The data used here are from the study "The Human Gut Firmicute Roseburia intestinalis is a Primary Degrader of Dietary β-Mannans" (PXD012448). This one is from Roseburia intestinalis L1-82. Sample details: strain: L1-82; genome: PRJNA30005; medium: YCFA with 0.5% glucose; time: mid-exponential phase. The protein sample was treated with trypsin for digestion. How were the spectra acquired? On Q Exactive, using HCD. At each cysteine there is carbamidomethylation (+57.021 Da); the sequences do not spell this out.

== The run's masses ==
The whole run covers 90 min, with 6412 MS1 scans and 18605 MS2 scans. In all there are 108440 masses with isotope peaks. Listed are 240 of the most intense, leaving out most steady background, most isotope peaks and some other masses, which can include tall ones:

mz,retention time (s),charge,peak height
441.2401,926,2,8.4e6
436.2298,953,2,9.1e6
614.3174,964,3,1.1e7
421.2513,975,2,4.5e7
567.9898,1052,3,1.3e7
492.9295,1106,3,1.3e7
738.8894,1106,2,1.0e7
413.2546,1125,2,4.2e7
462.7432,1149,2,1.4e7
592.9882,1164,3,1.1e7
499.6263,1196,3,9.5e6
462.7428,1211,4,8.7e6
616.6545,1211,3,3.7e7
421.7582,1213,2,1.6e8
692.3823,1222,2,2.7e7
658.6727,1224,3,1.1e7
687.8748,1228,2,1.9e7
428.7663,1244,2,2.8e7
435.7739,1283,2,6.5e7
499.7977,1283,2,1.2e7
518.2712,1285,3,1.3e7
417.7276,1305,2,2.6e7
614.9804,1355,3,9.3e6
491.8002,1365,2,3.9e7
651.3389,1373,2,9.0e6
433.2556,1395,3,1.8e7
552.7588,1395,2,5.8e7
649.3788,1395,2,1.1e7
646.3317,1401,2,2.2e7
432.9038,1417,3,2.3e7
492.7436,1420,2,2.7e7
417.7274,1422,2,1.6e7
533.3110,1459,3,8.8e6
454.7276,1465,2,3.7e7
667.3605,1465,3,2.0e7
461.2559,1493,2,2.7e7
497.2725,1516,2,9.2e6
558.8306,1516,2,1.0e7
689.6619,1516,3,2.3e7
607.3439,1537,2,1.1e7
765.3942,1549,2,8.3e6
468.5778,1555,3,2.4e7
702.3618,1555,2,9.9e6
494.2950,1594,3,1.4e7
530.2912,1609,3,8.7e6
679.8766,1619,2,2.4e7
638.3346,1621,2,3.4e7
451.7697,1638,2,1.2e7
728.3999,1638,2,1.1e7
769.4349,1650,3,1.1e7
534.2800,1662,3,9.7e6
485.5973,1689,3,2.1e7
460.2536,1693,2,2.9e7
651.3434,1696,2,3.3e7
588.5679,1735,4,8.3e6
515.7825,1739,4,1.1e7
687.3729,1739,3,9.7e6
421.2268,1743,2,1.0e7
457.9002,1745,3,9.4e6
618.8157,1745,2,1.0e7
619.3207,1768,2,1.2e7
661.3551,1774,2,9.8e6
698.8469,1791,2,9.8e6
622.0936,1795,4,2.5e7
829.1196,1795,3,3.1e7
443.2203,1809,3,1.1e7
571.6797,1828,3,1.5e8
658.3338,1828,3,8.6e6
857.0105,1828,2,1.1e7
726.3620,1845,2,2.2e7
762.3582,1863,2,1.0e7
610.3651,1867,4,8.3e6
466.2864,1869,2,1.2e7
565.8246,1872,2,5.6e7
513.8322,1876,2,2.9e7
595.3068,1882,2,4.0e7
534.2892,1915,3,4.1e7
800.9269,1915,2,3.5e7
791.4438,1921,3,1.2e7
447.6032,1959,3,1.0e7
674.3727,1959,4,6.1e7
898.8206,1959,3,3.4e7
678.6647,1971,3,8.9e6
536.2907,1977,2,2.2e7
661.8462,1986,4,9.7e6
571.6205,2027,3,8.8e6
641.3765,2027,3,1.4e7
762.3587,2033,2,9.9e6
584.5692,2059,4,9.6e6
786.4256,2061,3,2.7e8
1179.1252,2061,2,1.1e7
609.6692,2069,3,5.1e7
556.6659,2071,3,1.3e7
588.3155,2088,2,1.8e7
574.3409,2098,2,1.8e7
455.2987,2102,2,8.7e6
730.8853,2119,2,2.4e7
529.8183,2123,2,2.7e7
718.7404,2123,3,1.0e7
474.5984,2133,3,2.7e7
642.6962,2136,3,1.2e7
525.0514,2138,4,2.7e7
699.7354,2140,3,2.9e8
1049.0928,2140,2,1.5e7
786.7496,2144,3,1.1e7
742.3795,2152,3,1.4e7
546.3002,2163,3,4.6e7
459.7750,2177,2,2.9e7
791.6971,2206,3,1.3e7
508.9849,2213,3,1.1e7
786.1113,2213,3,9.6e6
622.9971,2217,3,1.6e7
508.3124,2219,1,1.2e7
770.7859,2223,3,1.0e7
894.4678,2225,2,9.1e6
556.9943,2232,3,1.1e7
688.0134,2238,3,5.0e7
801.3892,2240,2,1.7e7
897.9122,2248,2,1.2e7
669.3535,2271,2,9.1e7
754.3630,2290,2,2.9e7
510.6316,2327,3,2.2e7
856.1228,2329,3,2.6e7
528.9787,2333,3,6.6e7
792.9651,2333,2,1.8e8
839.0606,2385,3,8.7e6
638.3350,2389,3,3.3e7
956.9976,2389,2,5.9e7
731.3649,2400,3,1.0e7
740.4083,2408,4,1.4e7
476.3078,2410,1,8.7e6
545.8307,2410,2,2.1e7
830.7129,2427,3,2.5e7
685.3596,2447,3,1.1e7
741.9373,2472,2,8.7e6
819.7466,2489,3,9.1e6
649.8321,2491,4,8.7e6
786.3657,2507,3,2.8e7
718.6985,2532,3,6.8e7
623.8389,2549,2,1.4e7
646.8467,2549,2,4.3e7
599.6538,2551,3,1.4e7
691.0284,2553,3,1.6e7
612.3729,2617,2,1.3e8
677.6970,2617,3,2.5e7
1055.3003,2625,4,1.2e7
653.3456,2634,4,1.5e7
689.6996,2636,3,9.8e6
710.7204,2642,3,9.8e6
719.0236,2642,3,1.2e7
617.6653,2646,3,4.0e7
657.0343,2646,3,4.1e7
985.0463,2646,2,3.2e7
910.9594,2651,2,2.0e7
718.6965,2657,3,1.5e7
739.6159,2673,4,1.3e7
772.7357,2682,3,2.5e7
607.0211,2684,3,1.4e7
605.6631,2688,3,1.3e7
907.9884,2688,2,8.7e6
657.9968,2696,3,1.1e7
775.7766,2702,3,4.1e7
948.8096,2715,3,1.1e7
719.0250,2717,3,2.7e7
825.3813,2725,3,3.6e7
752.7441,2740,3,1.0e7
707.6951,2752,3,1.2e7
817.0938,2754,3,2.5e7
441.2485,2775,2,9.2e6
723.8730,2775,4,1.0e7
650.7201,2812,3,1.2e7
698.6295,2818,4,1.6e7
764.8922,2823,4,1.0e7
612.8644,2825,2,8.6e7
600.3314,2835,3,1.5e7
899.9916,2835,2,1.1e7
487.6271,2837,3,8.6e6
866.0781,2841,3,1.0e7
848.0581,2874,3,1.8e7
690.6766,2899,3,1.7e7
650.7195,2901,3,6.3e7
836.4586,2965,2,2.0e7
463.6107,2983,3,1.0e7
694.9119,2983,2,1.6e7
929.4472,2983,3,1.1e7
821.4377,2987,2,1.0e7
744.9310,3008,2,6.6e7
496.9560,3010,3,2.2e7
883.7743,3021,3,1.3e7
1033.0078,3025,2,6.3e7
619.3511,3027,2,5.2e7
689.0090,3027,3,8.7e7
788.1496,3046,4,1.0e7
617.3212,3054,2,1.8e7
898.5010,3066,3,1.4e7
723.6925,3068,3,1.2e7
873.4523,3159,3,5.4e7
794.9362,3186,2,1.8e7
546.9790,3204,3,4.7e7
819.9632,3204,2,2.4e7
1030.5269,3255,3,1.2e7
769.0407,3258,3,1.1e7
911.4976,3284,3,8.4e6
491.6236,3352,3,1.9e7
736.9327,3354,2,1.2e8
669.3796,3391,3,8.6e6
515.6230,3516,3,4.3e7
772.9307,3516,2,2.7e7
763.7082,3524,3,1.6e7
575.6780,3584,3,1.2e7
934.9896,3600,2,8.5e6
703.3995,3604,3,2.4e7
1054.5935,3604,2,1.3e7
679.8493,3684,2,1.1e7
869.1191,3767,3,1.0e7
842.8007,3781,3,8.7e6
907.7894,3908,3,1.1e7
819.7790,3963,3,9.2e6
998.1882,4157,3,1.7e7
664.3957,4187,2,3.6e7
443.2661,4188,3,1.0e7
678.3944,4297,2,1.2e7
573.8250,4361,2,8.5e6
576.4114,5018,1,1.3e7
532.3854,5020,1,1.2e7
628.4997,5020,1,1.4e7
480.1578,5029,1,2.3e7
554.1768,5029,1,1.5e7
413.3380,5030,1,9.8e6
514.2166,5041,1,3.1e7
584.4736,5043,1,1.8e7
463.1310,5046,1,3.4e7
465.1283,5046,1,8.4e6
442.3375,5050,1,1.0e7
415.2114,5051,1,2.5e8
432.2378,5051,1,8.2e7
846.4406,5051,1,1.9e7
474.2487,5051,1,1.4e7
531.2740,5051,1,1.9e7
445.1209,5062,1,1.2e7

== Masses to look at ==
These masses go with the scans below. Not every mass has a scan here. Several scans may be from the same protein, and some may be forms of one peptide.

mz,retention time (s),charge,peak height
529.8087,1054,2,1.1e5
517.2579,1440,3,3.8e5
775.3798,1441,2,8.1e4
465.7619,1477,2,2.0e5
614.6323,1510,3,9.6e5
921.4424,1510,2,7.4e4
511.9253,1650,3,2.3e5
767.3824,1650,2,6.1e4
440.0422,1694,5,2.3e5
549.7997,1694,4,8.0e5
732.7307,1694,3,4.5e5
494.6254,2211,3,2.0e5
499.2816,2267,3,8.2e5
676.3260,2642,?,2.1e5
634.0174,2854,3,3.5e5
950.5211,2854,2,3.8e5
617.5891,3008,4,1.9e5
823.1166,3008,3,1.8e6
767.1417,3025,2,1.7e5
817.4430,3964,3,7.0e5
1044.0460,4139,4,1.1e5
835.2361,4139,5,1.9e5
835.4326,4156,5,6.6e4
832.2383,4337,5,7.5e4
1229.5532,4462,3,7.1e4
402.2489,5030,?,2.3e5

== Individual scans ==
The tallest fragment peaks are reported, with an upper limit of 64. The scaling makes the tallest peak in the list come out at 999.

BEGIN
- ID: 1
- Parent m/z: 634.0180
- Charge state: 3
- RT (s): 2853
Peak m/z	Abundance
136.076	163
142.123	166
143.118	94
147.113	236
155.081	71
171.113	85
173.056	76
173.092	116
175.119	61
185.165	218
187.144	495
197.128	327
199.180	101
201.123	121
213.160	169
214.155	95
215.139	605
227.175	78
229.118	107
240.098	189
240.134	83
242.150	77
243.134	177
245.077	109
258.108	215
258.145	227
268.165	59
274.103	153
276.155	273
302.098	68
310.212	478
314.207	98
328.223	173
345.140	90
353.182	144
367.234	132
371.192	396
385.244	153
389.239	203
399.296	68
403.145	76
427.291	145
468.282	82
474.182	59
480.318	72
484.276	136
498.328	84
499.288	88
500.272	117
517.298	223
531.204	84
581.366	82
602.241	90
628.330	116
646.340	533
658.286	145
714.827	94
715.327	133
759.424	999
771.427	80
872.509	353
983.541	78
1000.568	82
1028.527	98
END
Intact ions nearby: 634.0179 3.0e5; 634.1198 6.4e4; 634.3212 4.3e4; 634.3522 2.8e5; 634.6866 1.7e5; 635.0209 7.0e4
Candidates:
- ITIVATGDEQILEQIEK: 99%
Annotated peaks: y6 at 759.42, b2 at 215.14, y5 at 646.34, a2 at 187.14, b3-H2O at 310.21, internal EQI at 371.19, y7 at 872.51, b2-H2O at 197.13, y2 at 276.16, y1 at 147.11, y2-H2O at 258.15, y4 at 517.30, internal IV-CO at 185.17, internal EQ at 258.11, y3 at 389.24, internal EQ-H2O at 240.10, internal LE at 243.13, b3 at 328.22, internal IV at 213.16, internal TGD at 274.10, internal TIVA at 385.24, b4 at 427.29, internal EQI-H2O at 353.18, internal EQIL at 484.28, y4-NH3 at 500.27, internal AT at 173.09, internal DE at 245.08, internal IL-CO at 199.18, b10 at 1028.53, internal TIV at 314.21, internal QI-CO at 214.16, internal VA-CO at 143.12, internal ATGD at 345.14, y4-H2O at 499.29, internal VA at 171.11, b5 at 498.33, b6-H2O at 581.37, y8 at 1000.57, b8 at 771.43, y8-NH3 at 983.54, internal IL at 227.18, internal QI at 242.15, internal TGDE at 403.15, internal GD at 173.06, b5-H2O at 480.32, internal AT-H2O at 155.08, a4 at 399.30, internal GDE at 302.10

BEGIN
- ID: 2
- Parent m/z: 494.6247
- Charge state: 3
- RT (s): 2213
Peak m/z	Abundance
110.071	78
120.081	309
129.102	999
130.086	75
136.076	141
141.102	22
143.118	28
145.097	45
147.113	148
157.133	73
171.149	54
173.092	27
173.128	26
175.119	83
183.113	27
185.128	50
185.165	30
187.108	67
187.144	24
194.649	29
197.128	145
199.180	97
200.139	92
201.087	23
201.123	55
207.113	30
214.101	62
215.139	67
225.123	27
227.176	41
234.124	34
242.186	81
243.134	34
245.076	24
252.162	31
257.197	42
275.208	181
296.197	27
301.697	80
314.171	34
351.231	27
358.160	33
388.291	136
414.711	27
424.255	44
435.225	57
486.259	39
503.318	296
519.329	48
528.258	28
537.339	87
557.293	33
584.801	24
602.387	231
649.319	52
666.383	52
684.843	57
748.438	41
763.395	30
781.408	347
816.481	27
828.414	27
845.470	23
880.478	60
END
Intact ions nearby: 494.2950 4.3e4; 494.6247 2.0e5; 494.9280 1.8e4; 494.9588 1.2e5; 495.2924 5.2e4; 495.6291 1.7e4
Candidates:
- (pyro)-QLAKLEDVVDIKK: 99%
Annotated peaks: y1-H2O at 129.10, b7 at 781.41, y4 at 503.32, y5 at 602.39, y2 at 275.21, y1 at 147.11, a2 at 197.13, y3 at 388.29, b5 at 537.34, y5^2+ at 301.70, y1-NH3 at 130.09, b8 at 880.48, b6 at 666.38, b5-H2O at 519.33, b4 at 424.26, y2-H2O at 257.20, internal DVV at 314.17, internal LED at 358.16, y4^2+ at 252.16, b2-H2O at 207.11, b7-H2O at 763.40, y3^2+ at 194.65, b2 at 225.12, y7 at 816.48, y6^2+ at 351.23

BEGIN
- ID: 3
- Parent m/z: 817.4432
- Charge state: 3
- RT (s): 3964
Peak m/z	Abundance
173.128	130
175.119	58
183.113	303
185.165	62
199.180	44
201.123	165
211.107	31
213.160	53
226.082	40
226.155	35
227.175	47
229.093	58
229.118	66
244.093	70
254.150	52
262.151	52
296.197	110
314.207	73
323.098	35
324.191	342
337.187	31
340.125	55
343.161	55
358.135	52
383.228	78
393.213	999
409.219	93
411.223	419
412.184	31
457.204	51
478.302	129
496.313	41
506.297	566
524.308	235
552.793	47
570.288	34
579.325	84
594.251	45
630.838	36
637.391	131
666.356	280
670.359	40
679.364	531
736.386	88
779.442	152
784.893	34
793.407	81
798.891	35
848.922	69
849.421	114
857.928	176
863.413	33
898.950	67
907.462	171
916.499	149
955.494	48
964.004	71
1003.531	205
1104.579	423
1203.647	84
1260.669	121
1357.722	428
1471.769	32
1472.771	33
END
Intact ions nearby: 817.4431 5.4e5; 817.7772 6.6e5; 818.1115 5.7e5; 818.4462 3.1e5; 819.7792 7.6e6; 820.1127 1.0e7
Candidates:
- (pyro)-QVLSLLVENNPGVTSHISGLFSR: 99%
Annotated peaks: b4-H2O at 393.21, b5-H2O at 506.30, y13^2+ at 679.36, y13 at 1357.72, y10 at 1104.58, b4 at 411.22, b3 at 324.19, a2 at 183.11, y6 at 666.36, b5 at 524.31, y9 at 1003.53, y16^2+ at 857.93, y17^2+ at 907.46, internal LS at 201.12, y7 at 779.44, y8 at 916.50, b6 at 637.39, internal LS-CO at 173.13, y12 at 1260.67, y16-NH3^2+ at 849.42, a3 at 296.20, y3 at 409.22, y14^2+ at 736.39, y5 at 579.33, y11 at 1203.65, y15^2+ at 793.41, a4 at 383.23, internal LSL at 314.21, y18^2+ at 964.00, internal EN at 244.09, y16-H2O^2+ at 848.92, y17-NH3^2+ at 898.95, internal VE at 229.12, internal VL-CO at 185.17, y1 at 175.12, internal NN at 229.09, internal ENN-H2O at 340.13, internal VEN at 343.16, internal VL at 213.16, y2 at 262.15, internal PGV at 254.15, internal ENN at 358.14, internal VENN at 457.20, y18-NH3^2+ at 955.49, y10^2+ at 552.79, internal LL at 227.18, internal LL-CO at 199.18, a5 at 496.31, y13-H2O^2+ at 670.36, internal EN-H2O at 226.08, y12^2+ at 630.84, y15-NH3^2+ at 784.89, y14 isotope at 1472.77, y14 at 1471.77, b2 at 211.11

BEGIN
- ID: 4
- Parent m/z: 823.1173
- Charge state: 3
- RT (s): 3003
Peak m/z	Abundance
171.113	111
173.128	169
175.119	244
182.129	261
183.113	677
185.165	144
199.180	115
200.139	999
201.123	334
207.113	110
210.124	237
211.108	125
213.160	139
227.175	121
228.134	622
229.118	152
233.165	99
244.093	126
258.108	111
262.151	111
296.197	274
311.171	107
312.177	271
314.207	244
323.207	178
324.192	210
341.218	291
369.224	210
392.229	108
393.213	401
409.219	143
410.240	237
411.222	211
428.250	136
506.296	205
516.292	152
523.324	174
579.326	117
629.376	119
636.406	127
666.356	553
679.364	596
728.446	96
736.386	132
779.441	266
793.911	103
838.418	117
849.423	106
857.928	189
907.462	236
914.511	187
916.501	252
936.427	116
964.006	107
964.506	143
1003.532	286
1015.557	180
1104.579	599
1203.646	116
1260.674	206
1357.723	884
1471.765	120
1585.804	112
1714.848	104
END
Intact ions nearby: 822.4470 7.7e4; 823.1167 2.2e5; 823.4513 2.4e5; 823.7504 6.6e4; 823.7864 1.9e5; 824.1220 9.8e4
Against scan 3, the neutral mass is about 17.02 Da heavier. Shared peaks include scan 3's y12, y13, y13^2+, y14, y14^2+, y16^2+, y17^2+ and y18^2+. Moved by the same mass: scan 3's b2 to 228.13, b3 to 341.22, b4 to 428.25.
Candidates:
- QVLSLLVENNPGVTSHISGLFSR: 99%
Annotated peaks: a2 at 200.14, y13 at 1357.72, internal LS-H2O at 183.11, b2 at 228.13, y10 at 1104.58, y13^2+ at 679.36, y6 at 666.36, internal LS at 201.12, b3 at 341.22, y9 at 1003.53, internal LSL-H2O at 296.20, y7 at 779.44, y8 at 916.50, internal LSL at 314.21, y1 at 175.12, b4-H2O at 410.24, b2-H2O at 210.12, y17^2+ at 907.46, b4-NH3 at 411.22, b3-NH3 at 324.19, y12 at 1260.67, y16^2+ at 857.93, b3-H2O at 323.21, b5-H2O at 523.32, internal LS-CO at 173.13, internal VE at 229.12, internal VL-CO at 185.17, y3 at 409.22, b19-H2O^2+ at 964.51, internal VL at 213.16, b4 at 428.25, y14^2+ at 736.39, b6-H2O at 636.41, internal EN at 244.09, b2-NH3 at 211.11, internal LL at 227.18, y14 at 1471.77, y5 at 579.33, y11 at 1203.65, internal LL-CO at 199.18, y15 at 1585.80, y2 at 262.15, internal GL at 171.11, y18^2+ at 964.01, y16-NH3^2+ at 849.42, y16 at 1714.85

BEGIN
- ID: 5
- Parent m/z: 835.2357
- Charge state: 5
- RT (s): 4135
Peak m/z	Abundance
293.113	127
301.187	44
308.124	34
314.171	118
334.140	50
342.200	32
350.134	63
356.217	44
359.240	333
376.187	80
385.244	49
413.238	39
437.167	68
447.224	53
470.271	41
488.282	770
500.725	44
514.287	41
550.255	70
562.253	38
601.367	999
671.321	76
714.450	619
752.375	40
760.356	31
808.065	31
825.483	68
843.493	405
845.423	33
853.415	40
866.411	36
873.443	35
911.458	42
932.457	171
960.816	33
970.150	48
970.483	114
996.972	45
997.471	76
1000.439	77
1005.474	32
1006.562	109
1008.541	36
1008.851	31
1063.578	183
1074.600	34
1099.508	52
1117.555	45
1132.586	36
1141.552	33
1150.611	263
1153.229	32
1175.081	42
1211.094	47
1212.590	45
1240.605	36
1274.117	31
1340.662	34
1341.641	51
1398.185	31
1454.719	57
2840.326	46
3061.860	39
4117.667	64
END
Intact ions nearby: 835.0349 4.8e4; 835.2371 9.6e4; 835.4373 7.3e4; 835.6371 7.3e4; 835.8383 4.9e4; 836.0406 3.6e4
Candidates:
- VVDVTHDSM(ox)VIELTGHQDKLDAFLDLLSGYEILELAR at M+1: 99%
Annotated peaks: y5 at 601.37, y4 at 488.28, y6 at 714.45, y7 at 843.49, y3 at 359.24, y10 at 1150.61, y9 at 1063.58, b25^3+ at 932.46, internal YE at 293.11, b3 at 314.17, b26^3+ isotope at 970.48, y8 at 1006.56, internal FLD at 376.19, b9 at 1000.44, b18^2+ isotope at 997.47, b12^2+ at 671.32, b10^2+ at 550.26, internal SGYE at 437.17, y7-H2O at 825.48, internal GYE at 350.13, b13 at 1454.72, internal SM(ox)VI at 447.22, b10 at 1099.51, b12 at 1341.64, internal DAF at 334.14, a4 at 385.24, b26^3+ at 970.15, b11 at 1212.59, b18^2+ at 996.97, b20^2+ at 1117.56, y5^2+ at 301.19, internal IEL at 356.22, b9^2+ at 500.73, b21^2+ at 1175.08, b5 at 514.29, y4-H2O at 470.27, b4 at 413.24, b24^2+ at 1340.66, internal SGY at 308.12, internal VIE at 342.20, b31^3+ at 1153.23, b25^2+ at 1398.19

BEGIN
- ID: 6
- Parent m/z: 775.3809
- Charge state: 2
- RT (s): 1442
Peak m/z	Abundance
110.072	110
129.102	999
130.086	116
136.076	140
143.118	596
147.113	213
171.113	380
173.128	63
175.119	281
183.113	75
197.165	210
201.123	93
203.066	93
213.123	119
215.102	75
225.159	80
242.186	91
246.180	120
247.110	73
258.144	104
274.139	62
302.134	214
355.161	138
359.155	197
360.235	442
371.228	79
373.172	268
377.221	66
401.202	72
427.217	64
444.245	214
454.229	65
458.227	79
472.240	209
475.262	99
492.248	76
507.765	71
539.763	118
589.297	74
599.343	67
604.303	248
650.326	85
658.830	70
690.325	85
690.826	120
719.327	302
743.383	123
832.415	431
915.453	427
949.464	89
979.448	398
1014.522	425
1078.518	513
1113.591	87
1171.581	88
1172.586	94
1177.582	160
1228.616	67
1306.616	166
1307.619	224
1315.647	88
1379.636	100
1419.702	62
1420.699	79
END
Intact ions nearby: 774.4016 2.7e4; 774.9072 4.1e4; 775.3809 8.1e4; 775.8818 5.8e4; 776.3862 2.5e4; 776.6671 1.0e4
Candidates:
- GISDVVM(ox)LDEDGKR: 99%
Annotated peaks: a2 at 143.12, y9 at 1078.52, y3 at 360.24, y7 at 832.42, y8-CH4SO at 915.45, y9-CH4SO at 1014.52, y8 at 979.45, b2 at 171.11, y6 at 719.33, y1 at 175.12, b4 at 373.17, y5 at 604.30, internal SDV at 302.13, a5 at 444.25, b5 at 472.24, y10 at 1177.58, b4-H2O at 355.16, parent-CH4SO^2+ at 743.38, y12^2+ isotope at 690.83, y9^2+ at 539.76, b3 at 258.14, y12 at 1379.64, y4 at 475.26, internal IS at 201.12, internal SD at 203.07, y12-CH4SO at 1315.65, y10-CH4SO at 1113.59, y12^2+ at 690.33, internal DV at 215.10, internal IS-H2O at 183.11, y10^2+ at 589.30, internal VM(ox) at 247.11, internal SDVV at 401.20, y9-CH4SO^2+ at 507.77, y11-CH4SO at 1228.62, b5-H2O at 454.23, internal IS-CO at 173.13

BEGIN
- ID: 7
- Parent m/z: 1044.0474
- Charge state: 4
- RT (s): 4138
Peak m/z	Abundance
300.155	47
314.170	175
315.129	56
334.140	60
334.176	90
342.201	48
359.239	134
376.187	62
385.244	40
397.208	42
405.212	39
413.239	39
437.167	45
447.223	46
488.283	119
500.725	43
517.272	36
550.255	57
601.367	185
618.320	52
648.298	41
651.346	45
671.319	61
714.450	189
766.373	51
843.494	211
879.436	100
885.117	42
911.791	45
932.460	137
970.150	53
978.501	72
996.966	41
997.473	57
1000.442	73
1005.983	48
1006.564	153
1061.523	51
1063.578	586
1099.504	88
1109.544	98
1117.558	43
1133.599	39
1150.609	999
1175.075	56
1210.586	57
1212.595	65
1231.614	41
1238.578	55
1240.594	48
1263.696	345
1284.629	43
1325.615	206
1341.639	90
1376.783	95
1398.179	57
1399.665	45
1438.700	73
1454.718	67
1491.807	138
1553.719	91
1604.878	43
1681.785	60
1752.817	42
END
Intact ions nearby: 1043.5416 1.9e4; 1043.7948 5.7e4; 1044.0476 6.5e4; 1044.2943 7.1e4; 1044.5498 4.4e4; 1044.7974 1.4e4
Candidates:
- VVDVTHDSM(ox)VIELTGHQDKLDAFLDLLSGYEILELAR at M+2: 99%
Annotated peaks: y10 at 1150.61, y9 at 1063.58, y11 at 1263.70, y7 at 843.49, y6 at 714.45, y5 at 601.37, b3 at 314.17, y8 at 1006.56, y13 at 1491.81, b25^3+ at 932.46, y3 at 359.24, y4 at 488.28, y12 at 1376.78, b12 at 1341.64, b10 at 1099.50, b9 at 1000.44, b13 at 1454.72, b11 at 1212.60, internal FLD at 376.19, b12^2+ at 671.32, internal DAF at 334.14, b22^2+ at 1210.59, b25^2+ at 1398.18, b18^2+ isotope at 997.47, b10^2+ at 550.26, b21^2+ at 1175.08, b26^3+ at 970.15, b7 at 766.37, internal VIE at 342.20, internal LDA at 300.16, internal LDAF at 447.22, internal SGYE at 437.17, b6 at 651.35, b20^2+ at 1117.56, y14 at 1604.88, b9^2+ at 500.73, b18^2+ at 996.97, a4 at 385.24, b4 at 413.24

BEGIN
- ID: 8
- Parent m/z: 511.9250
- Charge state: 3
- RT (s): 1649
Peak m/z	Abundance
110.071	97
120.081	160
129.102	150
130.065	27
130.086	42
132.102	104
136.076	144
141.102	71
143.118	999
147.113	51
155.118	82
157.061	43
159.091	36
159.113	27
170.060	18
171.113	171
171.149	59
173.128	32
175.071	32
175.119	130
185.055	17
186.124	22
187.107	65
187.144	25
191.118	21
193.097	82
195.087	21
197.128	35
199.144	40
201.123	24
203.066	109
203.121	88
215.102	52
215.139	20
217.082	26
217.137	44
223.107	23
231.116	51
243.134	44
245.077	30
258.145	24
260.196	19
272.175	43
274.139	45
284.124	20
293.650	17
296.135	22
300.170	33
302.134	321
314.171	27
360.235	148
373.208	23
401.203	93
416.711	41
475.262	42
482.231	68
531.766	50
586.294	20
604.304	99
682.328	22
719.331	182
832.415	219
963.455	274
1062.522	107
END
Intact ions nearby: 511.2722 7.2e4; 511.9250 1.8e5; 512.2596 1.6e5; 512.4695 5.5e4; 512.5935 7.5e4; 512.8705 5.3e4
Relative to scan 6, the neutral mass is about 15.99 Da lighter. The peaks in common include that scan's b2, b3, y1, y3, y4, y5, y6 and y7. Shifted by that mass, divided by the ion's charge: that scan's y8 to 963.46, y9 to 1062.52, y9^2+ to 531.77, y12^2+ to 682.33.
Candidates:
- GISDVVMLDEDGKR: 99%
Annotated peaks: a2 at 143.12, internal SDV at 302.13, y8 at 963.46, y7 at 832.42, y6 at 719.33, b2 at 171.11, y3 at 360.24, y1 at 175.12, internal SD at 203.07, y9 at 1062.52, y5 at 604.30, internal SDVV at 401.20, internal VM-CO at 203.12, y8^2+ at 482.23, internal DV-CO at 187.11, internal VV-CO at 171.15, internal DV at 215.10, internal VM at 231.12, y9^2+ at 531.77, y4 at 475.26, y7^2+ at 416.71, internal VV at 199.14, internal SD-CO at 175.07, internal IS-CO at 173.13, internal DE at 245.08, internal DVV at 314.17, internal DE-CO at 217.08, internal IS at 201.12, b3 at 258.15, internal GK at 186.12, y12^2+ at 682.33, internal SDV-H2O at 284.12, y5-H2O at 586.29, internal SD-H2O at 185.06, y5-H2O^2+ at 293.65

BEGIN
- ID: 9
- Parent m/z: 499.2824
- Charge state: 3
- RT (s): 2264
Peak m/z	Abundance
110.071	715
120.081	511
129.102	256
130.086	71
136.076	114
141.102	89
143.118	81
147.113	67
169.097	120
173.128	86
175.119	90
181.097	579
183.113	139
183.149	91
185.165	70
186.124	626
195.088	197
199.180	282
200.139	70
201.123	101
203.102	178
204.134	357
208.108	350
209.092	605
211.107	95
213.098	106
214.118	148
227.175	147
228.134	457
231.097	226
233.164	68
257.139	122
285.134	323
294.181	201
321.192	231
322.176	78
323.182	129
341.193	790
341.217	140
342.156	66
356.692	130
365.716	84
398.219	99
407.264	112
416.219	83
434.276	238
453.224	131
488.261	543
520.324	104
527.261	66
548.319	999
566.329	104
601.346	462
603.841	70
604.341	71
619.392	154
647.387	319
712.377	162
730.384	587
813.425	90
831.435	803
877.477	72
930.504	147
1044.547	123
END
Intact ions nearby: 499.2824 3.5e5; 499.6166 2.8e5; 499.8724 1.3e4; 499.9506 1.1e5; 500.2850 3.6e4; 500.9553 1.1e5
Candidates:
- QPILNVTEIFHGK: 99%
Annotated peaks: b5-H2O at 548.32, y7 at 831.44, y3 at 341.19, immonium H at 110.07, y2-H2O at 186.12, b2-NH3 at 209.09, y6 at 730.38, y4 at 488.26, immonium F at 120.08, y5 at 601.35, internal LN at 228.13, y2 at 204.13, b2-H2O at 208.11, internal FH at 285.13, b6-H2O at 647.39, internal IL-CO at 199.18, y1-H2O at 129.10, b4-H2O at 434.28, b3-H2O at 321.19, internal TE at 231.10, internal HG at 195.09, internal TE-CO at 203.10, y6-H2O at 712.38, internal NV at 214.12, internal IL at 227.18, y8 at 930.50, internal ILN at 341.22, internal VT-H2O at 183.11, y6-H2O^2+ at 356.69, y3-H2O at 323.18, y9 at 1044.55, internal FH-CO at 257.14, b5 at 566.33, internal VT at 201.12, internal IFH at 398.22, y7-H2O at 813.43, internal VT-CO at 173.13, y7^2+ at 416.22, b3-NH3 at 322.18, b8-H2O at 877.48, y1-NH3 at 130.09, internal LN-CO at 200.14, y1 at 147.11, internal FHG at 342.16, internal EIFH at 527.26

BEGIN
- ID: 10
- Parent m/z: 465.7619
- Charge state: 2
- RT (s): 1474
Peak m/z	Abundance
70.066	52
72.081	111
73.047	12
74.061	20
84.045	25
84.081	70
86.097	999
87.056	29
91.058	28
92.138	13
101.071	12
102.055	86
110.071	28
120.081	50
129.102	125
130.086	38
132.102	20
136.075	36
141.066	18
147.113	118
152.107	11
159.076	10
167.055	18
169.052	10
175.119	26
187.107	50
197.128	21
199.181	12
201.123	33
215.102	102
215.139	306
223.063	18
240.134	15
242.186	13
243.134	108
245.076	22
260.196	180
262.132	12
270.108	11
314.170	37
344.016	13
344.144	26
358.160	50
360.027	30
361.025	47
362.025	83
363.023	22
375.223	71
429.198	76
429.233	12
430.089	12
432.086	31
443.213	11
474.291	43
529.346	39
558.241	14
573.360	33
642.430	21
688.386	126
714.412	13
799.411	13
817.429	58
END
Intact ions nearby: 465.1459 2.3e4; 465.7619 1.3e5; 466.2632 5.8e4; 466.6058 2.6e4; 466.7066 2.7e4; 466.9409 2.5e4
Candidates:
- LEDVVDIK: 99%
Annotated peaks: immonium L/I at 86.10, a2 at 215.14, y2 at 260.20, y6 at 688.39, y1-H2O at 129.10, y1 at 147.11, immonium V at 72.08, b2 at 243.13, internal DV at 215.10, immonium E at 102.06, internal DVVD at 429.20, y3 at 375.22, immonium K-NH3 at 84.08, y7 at 817.43, b3 at 358.16, internal DV-CO at 187.11, y4 at 474.29, y1-NH3 at 130.09, internal DVV at 314.17, y5 at 573.36, internal EDV at 344.14, immonium E-H2O at 84.05, internal ED at 245.08, y7-H2O at 799.41, y2-H2O at 242.19, internal EDVV at 443.21

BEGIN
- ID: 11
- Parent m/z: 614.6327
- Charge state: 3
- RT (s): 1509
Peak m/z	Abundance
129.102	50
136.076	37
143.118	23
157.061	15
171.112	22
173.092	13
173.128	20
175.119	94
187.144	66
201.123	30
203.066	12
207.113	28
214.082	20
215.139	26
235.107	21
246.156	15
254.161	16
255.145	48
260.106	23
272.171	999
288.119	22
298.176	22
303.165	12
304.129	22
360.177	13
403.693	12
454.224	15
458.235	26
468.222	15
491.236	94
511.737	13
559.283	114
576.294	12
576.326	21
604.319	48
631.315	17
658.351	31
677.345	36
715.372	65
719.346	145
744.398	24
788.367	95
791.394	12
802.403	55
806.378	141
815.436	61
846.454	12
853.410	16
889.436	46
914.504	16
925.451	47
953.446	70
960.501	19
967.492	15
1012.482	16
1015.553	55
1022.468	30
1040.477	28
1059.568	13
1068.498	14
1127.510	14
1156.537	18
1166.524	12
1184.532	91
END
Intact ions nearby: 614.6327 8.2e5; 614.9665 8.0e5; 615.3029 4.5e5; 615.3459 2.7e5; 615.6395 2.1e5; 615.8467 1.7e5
Candidates:
- RGYNIDSFSSGVTADPR: 99%
Annotated peaks: y2 at 272.17, b6 at 719.35, b7 at 806.38, y5 at 559.28, b7-H2O at 788.37, b4 at 491.24, y1 at 175.12, b11 at 1184.53, b8 at 953.45, y7 at 715.37, y8 at 802.40, b5 at 604.32, y2-NH3 at 255.15, a8 at 925.45, y9 at 889.44, immonium Y at 136.08, y6 at 658.35, internal VT at 201.12, b9-H2O at 1022.47, b9 at 1040.48, internal SF-CO at 207.11, y4 at 458.24, internal TAD at 288.12, internal SF at 235.11, a5 at 576.33, internal VT-CO at 173.13, a11 at 1156.54, a9 at 1012.48, y2-H2O at 254.16, b8-H2O^2+ at 468.22, b10 at 1127.51, b9-H2O^2+ at 511.74, internal TA at 173.09, b6^2+ at 360.18, b7^2+ at 403.69, internal DS at 203.07, b11-H2O at 1166.52

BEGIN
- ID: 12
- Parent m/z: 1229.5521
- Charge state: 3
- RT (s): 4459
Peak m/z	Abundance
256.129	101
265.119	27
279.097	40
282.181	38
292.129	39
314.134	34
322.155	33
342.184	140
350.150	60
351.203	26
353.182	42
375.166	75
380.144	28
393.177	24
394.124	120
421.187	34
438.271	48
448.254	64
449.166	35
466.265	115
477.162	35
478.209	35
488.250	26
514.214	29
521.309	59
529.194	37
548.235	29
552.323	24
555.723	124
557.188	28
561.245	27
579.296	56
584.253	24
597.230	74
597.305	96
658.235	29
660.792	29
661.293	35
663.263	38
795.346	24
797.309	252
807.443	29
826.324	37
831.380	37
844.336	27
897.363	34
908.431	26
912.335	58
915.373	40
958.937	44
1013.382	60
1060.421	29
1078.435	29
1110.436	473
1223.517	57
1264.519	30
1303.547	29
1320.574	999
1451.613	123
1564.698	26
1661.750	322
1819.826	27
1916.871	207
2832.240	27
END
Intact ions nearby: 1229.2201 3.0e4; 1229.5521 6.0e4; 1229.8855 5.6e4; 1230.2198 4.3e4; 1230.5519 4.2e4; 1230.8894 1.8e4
Candidates: not identified

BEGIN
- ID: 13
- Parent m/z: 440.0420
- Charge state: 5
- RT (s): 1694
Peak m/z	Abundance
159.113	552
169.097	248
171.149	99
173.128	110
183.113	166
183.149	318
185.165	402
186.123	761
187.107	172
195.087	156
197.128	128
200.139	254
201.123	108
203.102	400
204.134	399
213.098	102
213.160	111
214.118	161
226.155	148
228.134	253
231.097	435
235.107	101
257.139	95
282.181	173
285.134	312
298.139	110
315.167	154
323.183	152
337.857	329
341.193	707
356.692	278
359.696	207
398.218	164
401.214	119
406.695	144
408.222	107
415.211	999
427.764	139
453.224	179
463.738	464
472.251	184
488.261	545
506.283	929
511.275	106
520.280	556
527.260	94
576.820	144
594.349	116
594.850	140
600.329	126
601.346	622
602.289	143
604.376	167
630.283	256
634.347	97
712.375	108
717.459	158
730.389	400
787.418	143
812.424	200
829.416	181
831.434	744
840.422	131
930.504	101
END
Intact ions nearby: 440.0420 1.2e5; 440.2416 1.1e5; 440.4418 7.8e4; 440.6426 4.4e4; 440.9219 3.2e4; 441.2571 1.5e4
Compared with scan 9, this peptide measures about 700.35 Da heavier. Shared peaks include that scan's y2, y3, y4, y5, y6, y7 and y8.
Candidates:
- AKDTERQPILNVTEIFHGK: 99%
Annotated peaks: b7^2+ at 415.21, y2-H2O at 186.12, y7 at 831.43, y3 at 341.19, y5 at 601.35, b9^2+ at 520.28, y4 at 488.26, b8^2+ at 463.74, internal TE at 231.10, internal TE-CO at 203.10, y6 at 730.39, y2 at 204.13, internal FH at 285.13, y6-H2O^2+ at 356.69, b2 at 200.14, internal LN at 228.13, b7 at 829.42, y2-NH3 at 187.11, b2-NH3 at 183.11, internal IFH at 398.22, internal NV at 214.12, internal HG at 195.09, b3 at 315.17, y3-H2O at 323.18, b10^2+ at 576.82, b7-NH3^2+ at 406.70, internal VT-CO at 173.13, b3-NH3 at 298.14, internal VT at 201.12, y6-H2O at 712.38, b9-H2O^2+ at 511.28, y8 at 930.50, internal FH-CO at 257.14, internal EIFH at 527.26

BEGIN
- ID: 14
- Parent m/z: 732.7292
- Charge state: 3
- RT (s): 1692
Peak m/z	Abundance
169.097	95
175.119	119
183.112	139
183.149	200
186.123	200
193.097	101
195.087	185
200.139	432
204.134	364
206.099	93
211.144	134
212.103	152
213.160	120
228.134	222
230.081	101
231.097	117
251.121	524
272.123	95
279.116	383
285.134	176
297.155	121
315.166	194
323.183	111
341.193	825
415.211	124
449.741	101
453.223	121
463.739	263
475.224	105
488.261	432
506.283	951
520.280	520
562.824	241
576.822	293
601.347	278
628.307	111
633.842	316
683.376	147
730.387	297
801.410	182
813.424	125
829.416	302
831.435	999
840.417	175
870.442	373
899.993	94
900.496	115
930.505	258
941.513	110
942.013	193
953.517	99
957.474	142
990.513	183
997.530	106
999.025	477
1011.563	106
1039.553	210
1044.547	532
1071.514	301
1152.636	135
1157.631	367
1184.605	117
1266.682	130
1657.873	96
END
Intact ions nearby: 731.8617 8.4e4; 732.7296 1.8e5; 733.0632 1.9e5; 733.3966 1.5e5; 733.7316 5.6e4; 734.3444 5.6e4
Same neutral mass as scan 13, in a different charge state and at about the same time. Recurring here: scan 13's b10^2+, y2, y3, y4, y5, y6, y7 and y8.
Candidates:
- AKDTERQPILNVTEIFHGK: 99%
Annotated peaks: y7 at 831.44, y3 at 341.19, y9 at 1044.55, b9^2+ at 520.28, y17^2+ at 999.03, b2 at 200.14, y4 at 488.26, y10 at 1157.63, y2 at 204.13, b11^2+ at 633.84, b7 at 829.42, y6 at 730.39, b10^2+ at 576.82, y5 at 601.35, b8^2+ at 463.74, y8 at 930.51, internal LN at 228.13, b9 at 1039.55, internal PI-CO at 183.15, y2-H2O at 186.12, b3 at 315.17, y16^2+ isotope at 942.01, internal HG at 195.09, y17-NH3^2+ at 990.51, internal FH at 285.13, b12^2+ at 683.38, b2-NH3 at 183.11, b10 at 1152.64, internal PI at 211.14, b11 at 1266.68, y7-H2O at 813.42, b7^2+ at 415.21, b3-H2O at 297.16, internal TE at 231.10, y3-H2O at 323.18, y16^2+ at 941.51, a9 at 1011.56

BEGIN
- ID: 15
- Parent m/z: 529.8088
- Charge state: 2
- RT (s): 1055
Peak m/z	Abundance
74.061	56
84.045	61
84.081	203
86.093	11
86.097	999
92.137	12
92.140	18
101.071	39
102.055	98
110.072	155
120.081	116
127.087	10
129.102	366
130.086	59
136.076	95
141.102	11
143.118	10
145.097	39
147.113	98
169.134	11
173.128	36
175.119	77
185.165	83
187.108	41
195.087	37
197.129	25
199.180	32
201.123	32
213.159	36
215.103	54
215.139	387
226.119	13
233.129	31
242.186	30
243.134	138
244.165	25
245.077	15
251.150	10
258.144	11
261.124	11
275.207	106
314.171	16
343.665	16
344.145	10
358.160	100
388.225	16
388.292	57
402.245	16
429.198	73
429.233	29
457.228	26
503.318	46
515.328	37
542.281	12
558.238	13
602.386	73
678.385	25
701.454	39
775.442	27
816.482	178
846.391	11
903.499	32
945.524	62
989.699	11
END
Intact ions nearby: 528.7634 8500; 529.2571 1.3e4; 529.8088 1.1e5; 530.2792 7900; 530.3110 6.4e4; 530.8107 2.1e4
Against scan 10, the neutral mass is about 128.09 Da heavier. Recurring here: scan 10's b2, b3 and y1. Shifted by that mass: scan 10's y2 to 388.29 (y3 here), y3 to 503.32 (y4 here), y4 to 602.39 (y5 here), y5 to 701.45 (y6 here), y6 to 816.48 (y7 here).
Candidates:
- LEDVVDIKK: 99%
Annotated peaks: immonium L/I at 86.10, a2 at 215.14, y1-H2O at 129.10, immonium K-NH3 at 84.08, y7 at 816.48, b2 at 243.13, y2 at 275.21, b3 at 358.16, y1 at 147.11, immonium E at 102.06, y5 at 602.39, internal DVVD at 429.20, y8 at 945.52, immonium E-H2O at 84.05, y1-NH3 at 130.09, y3 at 388.29, internal DV at 215.10, y4 at 503.32, internal DV-CO at 187.11, y6 at 701.45, internal IK at 242.19, a4 at 429.23, b4 at 457.23, internal DVV at 314.17, internal ED at 245.08, internal EDV at 344.15

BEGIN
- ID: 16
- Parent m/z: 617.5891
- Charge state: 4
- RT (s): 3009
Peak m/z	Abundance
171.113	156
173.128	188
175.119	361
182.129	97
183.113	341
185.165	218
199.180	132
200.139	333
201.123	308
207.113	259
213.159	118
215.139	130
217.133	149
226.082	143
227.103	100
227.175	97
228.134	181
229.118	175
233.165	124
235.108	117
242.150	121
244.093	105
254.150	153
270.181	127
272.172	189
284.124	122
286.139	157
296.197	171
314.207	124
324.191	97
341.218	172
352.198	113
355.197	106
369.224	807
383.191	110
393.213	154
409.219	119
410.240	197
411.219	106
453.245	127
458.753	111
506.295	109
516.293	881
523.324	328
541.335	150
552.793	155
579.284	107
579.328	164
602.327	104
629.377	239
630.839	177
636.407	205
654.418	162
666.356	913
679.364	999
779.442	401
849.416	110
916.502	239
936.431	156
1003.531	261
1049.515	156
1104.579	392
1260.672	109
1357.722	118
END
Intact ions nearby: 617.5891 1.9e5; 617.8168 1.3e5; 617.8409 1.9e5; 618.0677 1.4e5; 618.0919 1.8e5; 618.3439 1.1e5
Same neutral mass as scan 4, in a different charge state and at about the same time. The peaks in common include that scan's y6, y7, y8, y9, y10, y12, y13 and y13^2+.
Candidates:
- QVLSLLVENNPGVTSHISGLFSR: 99%
Annotated peaks: y13^2+ at 679.36, y6 at 666.36, y7 at 779.44, y10 at 1104.58, y1 at 175.12, internal LS-H2O at 183.11, a2 at 200.14, b5-H2O at 523.32, internal LS at 201.12, y9 at 1003.53, internal FS-CO at 207.11, y8 at 916.50, internal VL-CO at 185.17, b6-H2O at 636.41, b4-H2O at 410.24, internal LS-CO at 173.13, b2 at 228.13, y12^2+ at 630.84, internal VE at 229.12, b3 at 341.22, internal LSL-H2O at 296.20, y5 at 579.33, b6 at 654.42, internal GL at 171.11, y10^2+ at 552.79, internal PGV at 254.15, b5 at 541.34, internal EN-H2O at 226.08, internal LL-CO at 199.18, y13^3+ at 453.25, internal LSL at 314.21, y3 at 409.22, y13 at 1357.72, internal VL at 213.16, internal FS at 235.11, y8^2+ at 458.75, y16-NH3^2+ at 849.42, y12 at 1260.67, b4-NH3 at 411.22, internal PGVT at 355.20, internal EN at 244.09, y11^2+ at 602.33, internal LL at 227.18, b3-NH3 at 324.19

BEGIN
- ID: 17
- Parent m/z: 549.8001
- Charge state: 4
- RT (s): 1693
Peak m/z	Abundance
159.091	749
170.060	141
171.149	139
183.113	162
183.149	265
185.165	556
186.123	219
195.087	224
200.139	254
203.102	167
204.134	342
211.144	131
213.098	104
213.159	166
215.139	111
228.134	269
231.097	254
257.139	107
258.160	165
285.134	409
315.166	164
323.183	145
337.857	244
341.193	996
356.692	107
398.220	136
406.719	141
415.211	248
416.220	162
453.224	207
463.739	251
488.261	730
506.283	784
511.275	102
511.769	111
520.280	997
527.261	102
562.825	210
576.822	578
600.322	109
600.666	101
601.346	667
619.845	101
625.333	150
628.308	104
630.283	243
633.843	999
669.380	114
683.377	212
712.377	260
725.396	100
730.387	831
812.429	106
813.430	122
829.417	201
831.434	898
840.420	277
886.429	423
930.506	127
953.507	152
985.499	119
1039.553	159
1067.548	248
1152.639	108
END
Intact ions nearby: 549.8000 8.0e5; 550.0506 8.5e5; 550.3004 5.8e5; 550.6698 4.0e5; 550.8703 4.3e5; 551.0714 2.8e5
Same neutral mass as scan 13, in a different charge state and at about the same time. Shared peaks include that scan's b10^2+, y2, y3, y4, y5, y6, y7 and y8.
Candidates:
- AKDTERQPILNVTEIFHGK: 99%
Annotated peaks: b11^2+ at 633.84, b9^2+ at 520.28, y3 at 341.19, y7 at 831.43, y6 at 730.39, y4 at 488.26, y5 at 601.35, b10^2+ at 576.82, internal FH at 285.13, y2 at 204.13, internal LN at 228.13, internal PI-CO at 183.15, y6-H2O at 712.38, internal TE at 231.10, b2 at 200.14, b8^2+ at 463.74, b7^2+ at 415.21, internal HG at 195.09, y2-H2O at 186.12, b12^2+ at 683.38, b7 at 829.42, internal TE-CO at 203.10, b3 at 315.17, b2-NH3 at 183.11, b9 at 1039.55, b11-NH3^2+ at 625.33, y3-H2O at 323.18, internal IFH at 398.22, internal PI at 211.14, y8 at 930.51, y7-H2O at 813.43, b9-NH3^2+ at 511.77, b10 at 1152.64, y6-H2O^2+ at 356.69, internal FH-CO at 257.14, b9-H2O^2+ at 511.28, internal EIFH at 527.26

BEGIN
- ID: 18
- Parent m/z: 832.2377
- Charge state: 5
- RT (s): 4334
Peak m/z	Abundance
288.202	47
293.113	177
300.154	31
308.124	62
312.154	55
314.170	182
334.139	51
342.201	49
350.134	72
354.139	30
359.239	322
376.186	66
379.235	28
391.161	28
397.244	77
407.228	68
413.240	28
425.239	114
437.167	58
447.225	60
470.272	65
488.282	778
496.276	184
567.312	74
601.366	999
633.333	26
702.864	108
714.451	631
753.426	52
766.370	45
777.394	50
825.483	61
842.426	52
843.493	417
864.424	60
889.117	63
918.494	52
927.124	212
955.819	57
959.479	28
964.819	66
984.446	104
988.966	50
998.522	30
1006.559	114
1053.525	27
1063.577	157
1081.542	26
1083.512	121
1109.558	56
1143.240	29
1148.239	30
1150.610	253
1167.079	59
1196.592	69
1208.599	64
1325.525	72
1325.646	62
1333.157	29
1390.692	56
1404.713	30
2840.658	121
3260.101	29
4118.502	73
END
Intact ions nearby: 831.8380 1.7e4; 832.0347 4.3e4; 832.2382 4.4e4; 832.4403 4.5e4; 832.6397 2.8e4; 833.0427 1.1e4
Candidates:
- VVDVTHDSMVIELTGHQDKLDAFLDLLSGYEILELAR at M+2: 98%
Annotated peaks: y5 at 601.37, y4 at 488.28, y6 at 714.45, y7 at 843.49, y3 at 359.24, y10 at 1150.61, b25^3+ at 927.12, b5-H2O at 496.28, b3 at 314.17, internal YE at 293.11, y9 at 1063.58, b10 at 1083.51, y8 at 1006.56, b9 at 984.45, internal GYE at 350.13, b11 at 1196.59, b26^3+ at 964.82, internal FLD at 376.19, y4-H2O at 470.27, internal SGY at 308.12, b12 at 1325.65, y7-H2O at 825.48, internal LDAF at 447.23, b21^2+ at 1167.08, internal SGYE at 437.17, b20^2+ at 1109.56, internal DAF at 334.14, b18^2+ at 988.97, internal VIE at 342.20, b7 at 766.37, internal LDA at 300.15, internal THD at 354.14, b4 at 413.24, b6-H2O at 633.33

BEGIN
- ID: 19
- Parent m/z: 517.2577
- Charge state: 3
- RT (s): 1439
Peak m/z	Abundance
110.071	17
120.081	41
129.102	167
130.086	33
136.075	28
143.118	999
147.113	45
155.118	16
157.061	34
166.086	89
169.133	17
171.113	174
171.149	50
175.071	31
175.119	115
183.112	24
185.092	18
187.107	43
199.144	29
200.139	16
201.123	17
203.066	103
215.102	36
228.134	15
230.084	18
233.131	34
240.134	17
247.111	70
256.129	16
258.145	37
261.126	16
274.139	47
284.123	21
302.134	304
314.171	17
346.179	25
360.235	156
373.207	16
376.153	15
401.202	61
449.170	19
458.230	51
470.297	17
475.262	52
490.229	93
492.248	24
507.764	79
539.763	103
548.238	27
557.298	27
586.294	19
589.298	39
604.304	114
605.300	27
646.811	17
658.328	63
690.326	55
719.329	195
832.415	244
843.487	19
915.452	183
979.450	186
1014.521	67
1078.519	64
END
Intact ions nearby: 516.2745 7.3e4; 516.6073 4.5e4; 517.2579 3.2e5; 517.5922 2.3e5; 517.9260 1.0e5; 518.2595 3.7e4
The same neutral mass as scan 6, at another charge and at about the same time. Recurring here: that scan's y5, y6, y7, y8, y9, y9^2+, y10^2+ and y12^2+.
Candidates:
- GISDVVM(ox)LDEDGKR: 99%
Annotated peaks: a2 at 143.12, internal SDV at 302.13, y7 at 832.42, y6 at 719.33, y8 at 979.45, y8-CH4SO at 915.45, b2 at 171.11, y3 at 360.24, y1 at 175.12, y5 at 604.30, internal SD at 203.07, y9^2+ at 539.76, y8^2+ at 490.23, y9-CH4SO^2+ at 507.76, internal VM(ox) at 247.11, y9-CH4SO at 1014.52, y9 at 1078.52, y12-CH4SO^2+ at 658.33, internal SDVV at 401.20, y12^2+ at 690.33, y4 at 475.26, y4-NH3 at 458.23, internal VV-CO at 171.15, internal DV-CO at 187.11, y10^2+ at 589.30, b3 at 258.15, internal DV at 215.10, internal M(ox)L-CO at 233.13, internal SD-CO at 175.07, internal VV at 199.14, y10-CH4SO^2+ at 557.30, internal VVM(ox) at 346.18, internal IS-H2O at 183.11, internal SDV-H2O at 284.12, y5-H2O at 586.29, y11^2+ at 646.81, internal IS at 201.12, internal DVV at 314.17, b3-H2O at 240.13, internal M(ox)L at 261.13, internal M(ox)LD at 376.15

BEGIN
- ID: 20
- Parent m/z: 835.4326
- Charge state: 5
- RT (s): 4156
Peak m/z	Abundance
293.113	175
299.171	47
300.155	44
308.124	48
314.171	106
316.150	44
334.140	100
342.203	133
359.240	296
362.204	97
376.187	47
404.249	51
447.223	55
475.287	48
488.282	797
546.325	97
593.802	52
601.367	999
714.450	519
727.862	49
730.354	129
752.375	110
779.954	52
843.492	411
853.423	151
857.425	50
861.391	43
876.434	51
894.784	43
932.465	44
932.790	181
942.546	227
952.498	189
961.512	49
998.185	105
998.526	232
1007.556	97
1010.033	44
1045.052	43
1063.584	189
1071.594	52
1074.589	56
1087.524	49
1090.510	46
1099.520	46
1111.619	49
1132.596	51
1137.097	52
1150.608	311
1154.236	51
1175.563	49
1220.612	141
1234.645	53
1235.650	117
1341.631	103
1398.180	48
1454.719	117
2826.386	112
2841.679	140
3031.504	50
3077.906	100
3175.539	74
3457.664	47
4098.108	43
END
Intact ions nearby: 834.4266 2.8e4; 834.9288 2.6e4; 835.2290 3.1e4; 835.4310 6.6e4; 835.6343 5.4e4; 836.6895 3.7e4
Candidates:
- VVDVTHDSM(ox)VIELTGHQDKLDAFLDLLSGYEILELAR at M+2: 75%
- VVDVTHDSM(ox)VIELTGHQ(deam)DKLDAFLDLLSGYEILELAR at M+1: 15%
Annotated peaks (top candidate): y5 at 601.37, y4 at 488.28, y6 at 714.45, y7 at 843.49, y10 at 1150.61, y3 at 359.24, y9 at 1063.58, internal YE at 293.11, internal VIE at 342.20, b13 at 1454.72, b3 at 314.17, b12 at 1341.63, internal SM(ox)V at 334.14, internal SM(ox)VI at 447.22, y10-H2O at 1132.60, b13^2+ at 727.86, b25^2+ at 1398.18, internal SGY at 308.12, b31 at 3457.66, internal FLD at 376.19, internal LDA at 300.16, internal DVT at 316.15

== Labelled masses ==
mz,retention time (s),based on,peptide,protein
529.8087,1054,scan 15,LEDVVDIKK,ilvN
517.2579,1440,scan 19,GISDVVM(ox)LDEDGKR,ilvN
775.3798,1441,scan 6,GISDVVM(ox)LDEDGKR,ilvN
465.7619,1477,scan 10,LEDVVDIK,ilvN
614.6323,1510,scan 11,RGYNIDSFSSGVTADPR,ilvN
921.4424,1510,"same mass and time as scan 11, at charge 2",RGYNIDSFSSGVTADPR,ilvN
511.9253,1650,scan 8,GISDVVMLDEDGKR,ilvN
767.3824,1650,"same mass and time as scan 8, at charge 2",GISDVVMLDEDGKR,ilvN
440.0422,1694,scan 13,AKDTERQPILNVTEIFHGK,ilvN
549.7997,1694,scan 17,AKDTERQPILNVTEIFHGK,ilvN
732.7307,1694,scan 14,AKDTERQPILNVTEIFHGK,ilvN
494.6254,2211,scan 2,(pyro)-QLAKLEDVVDIKK,ilvN
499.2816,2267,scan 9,QPILNVTEIFHGK,ilvN
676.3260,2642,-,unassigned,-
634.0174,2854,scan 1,ITIVATGDEQILEQIEK,ilvN
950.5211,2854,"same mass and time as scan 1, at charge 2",ITIVATGDEQILEQIEK,ilvN
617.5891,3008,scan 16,QVLSLLVENNPGVTSHISGLFSR,ilvN
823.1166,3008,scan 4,QVLSLLVENNPGVTSHISGLFSR,ilvN
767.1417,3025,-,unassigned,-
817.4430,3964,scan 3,(pyro)-QVLSLLVENNPGVTSHISGLFSR,ilvN
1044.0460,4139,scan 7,VVDVTHDSM(ox)VIELTGHQDKLDAFLDLLSGYEILELAR at M+2,ilvN
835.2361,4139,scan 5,VVDVTHDSM(ox)VIELTGHQDKLDAFLDLLSGYEILELAR at M+1,ilvN
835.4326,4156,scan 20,VVDVTHDSM(ox)VIELTGHQDKLDAFLDLLSGYEILELAR at M+2 (uncertain),ilvN
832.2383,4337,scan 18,VVDVTHDSMVIELTGHQDKLDAFLDLLSGYEILELAR at M+2,ilvN
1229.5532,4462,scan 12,unassigned,-
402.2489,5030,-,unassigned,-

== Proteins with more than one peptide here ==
- Scans 1, 2, 3, 4, 5, 6, 7, 8, 9, 10, 11, 13, 14, 15, 16, 17, 18, 19 and 20: 10 peptides of Acetolactate synthase small subunit (ilvN, C7GFH2). These scans cover residues 4-43, 47-76, 94-149 and 158-171 of its 174 residues.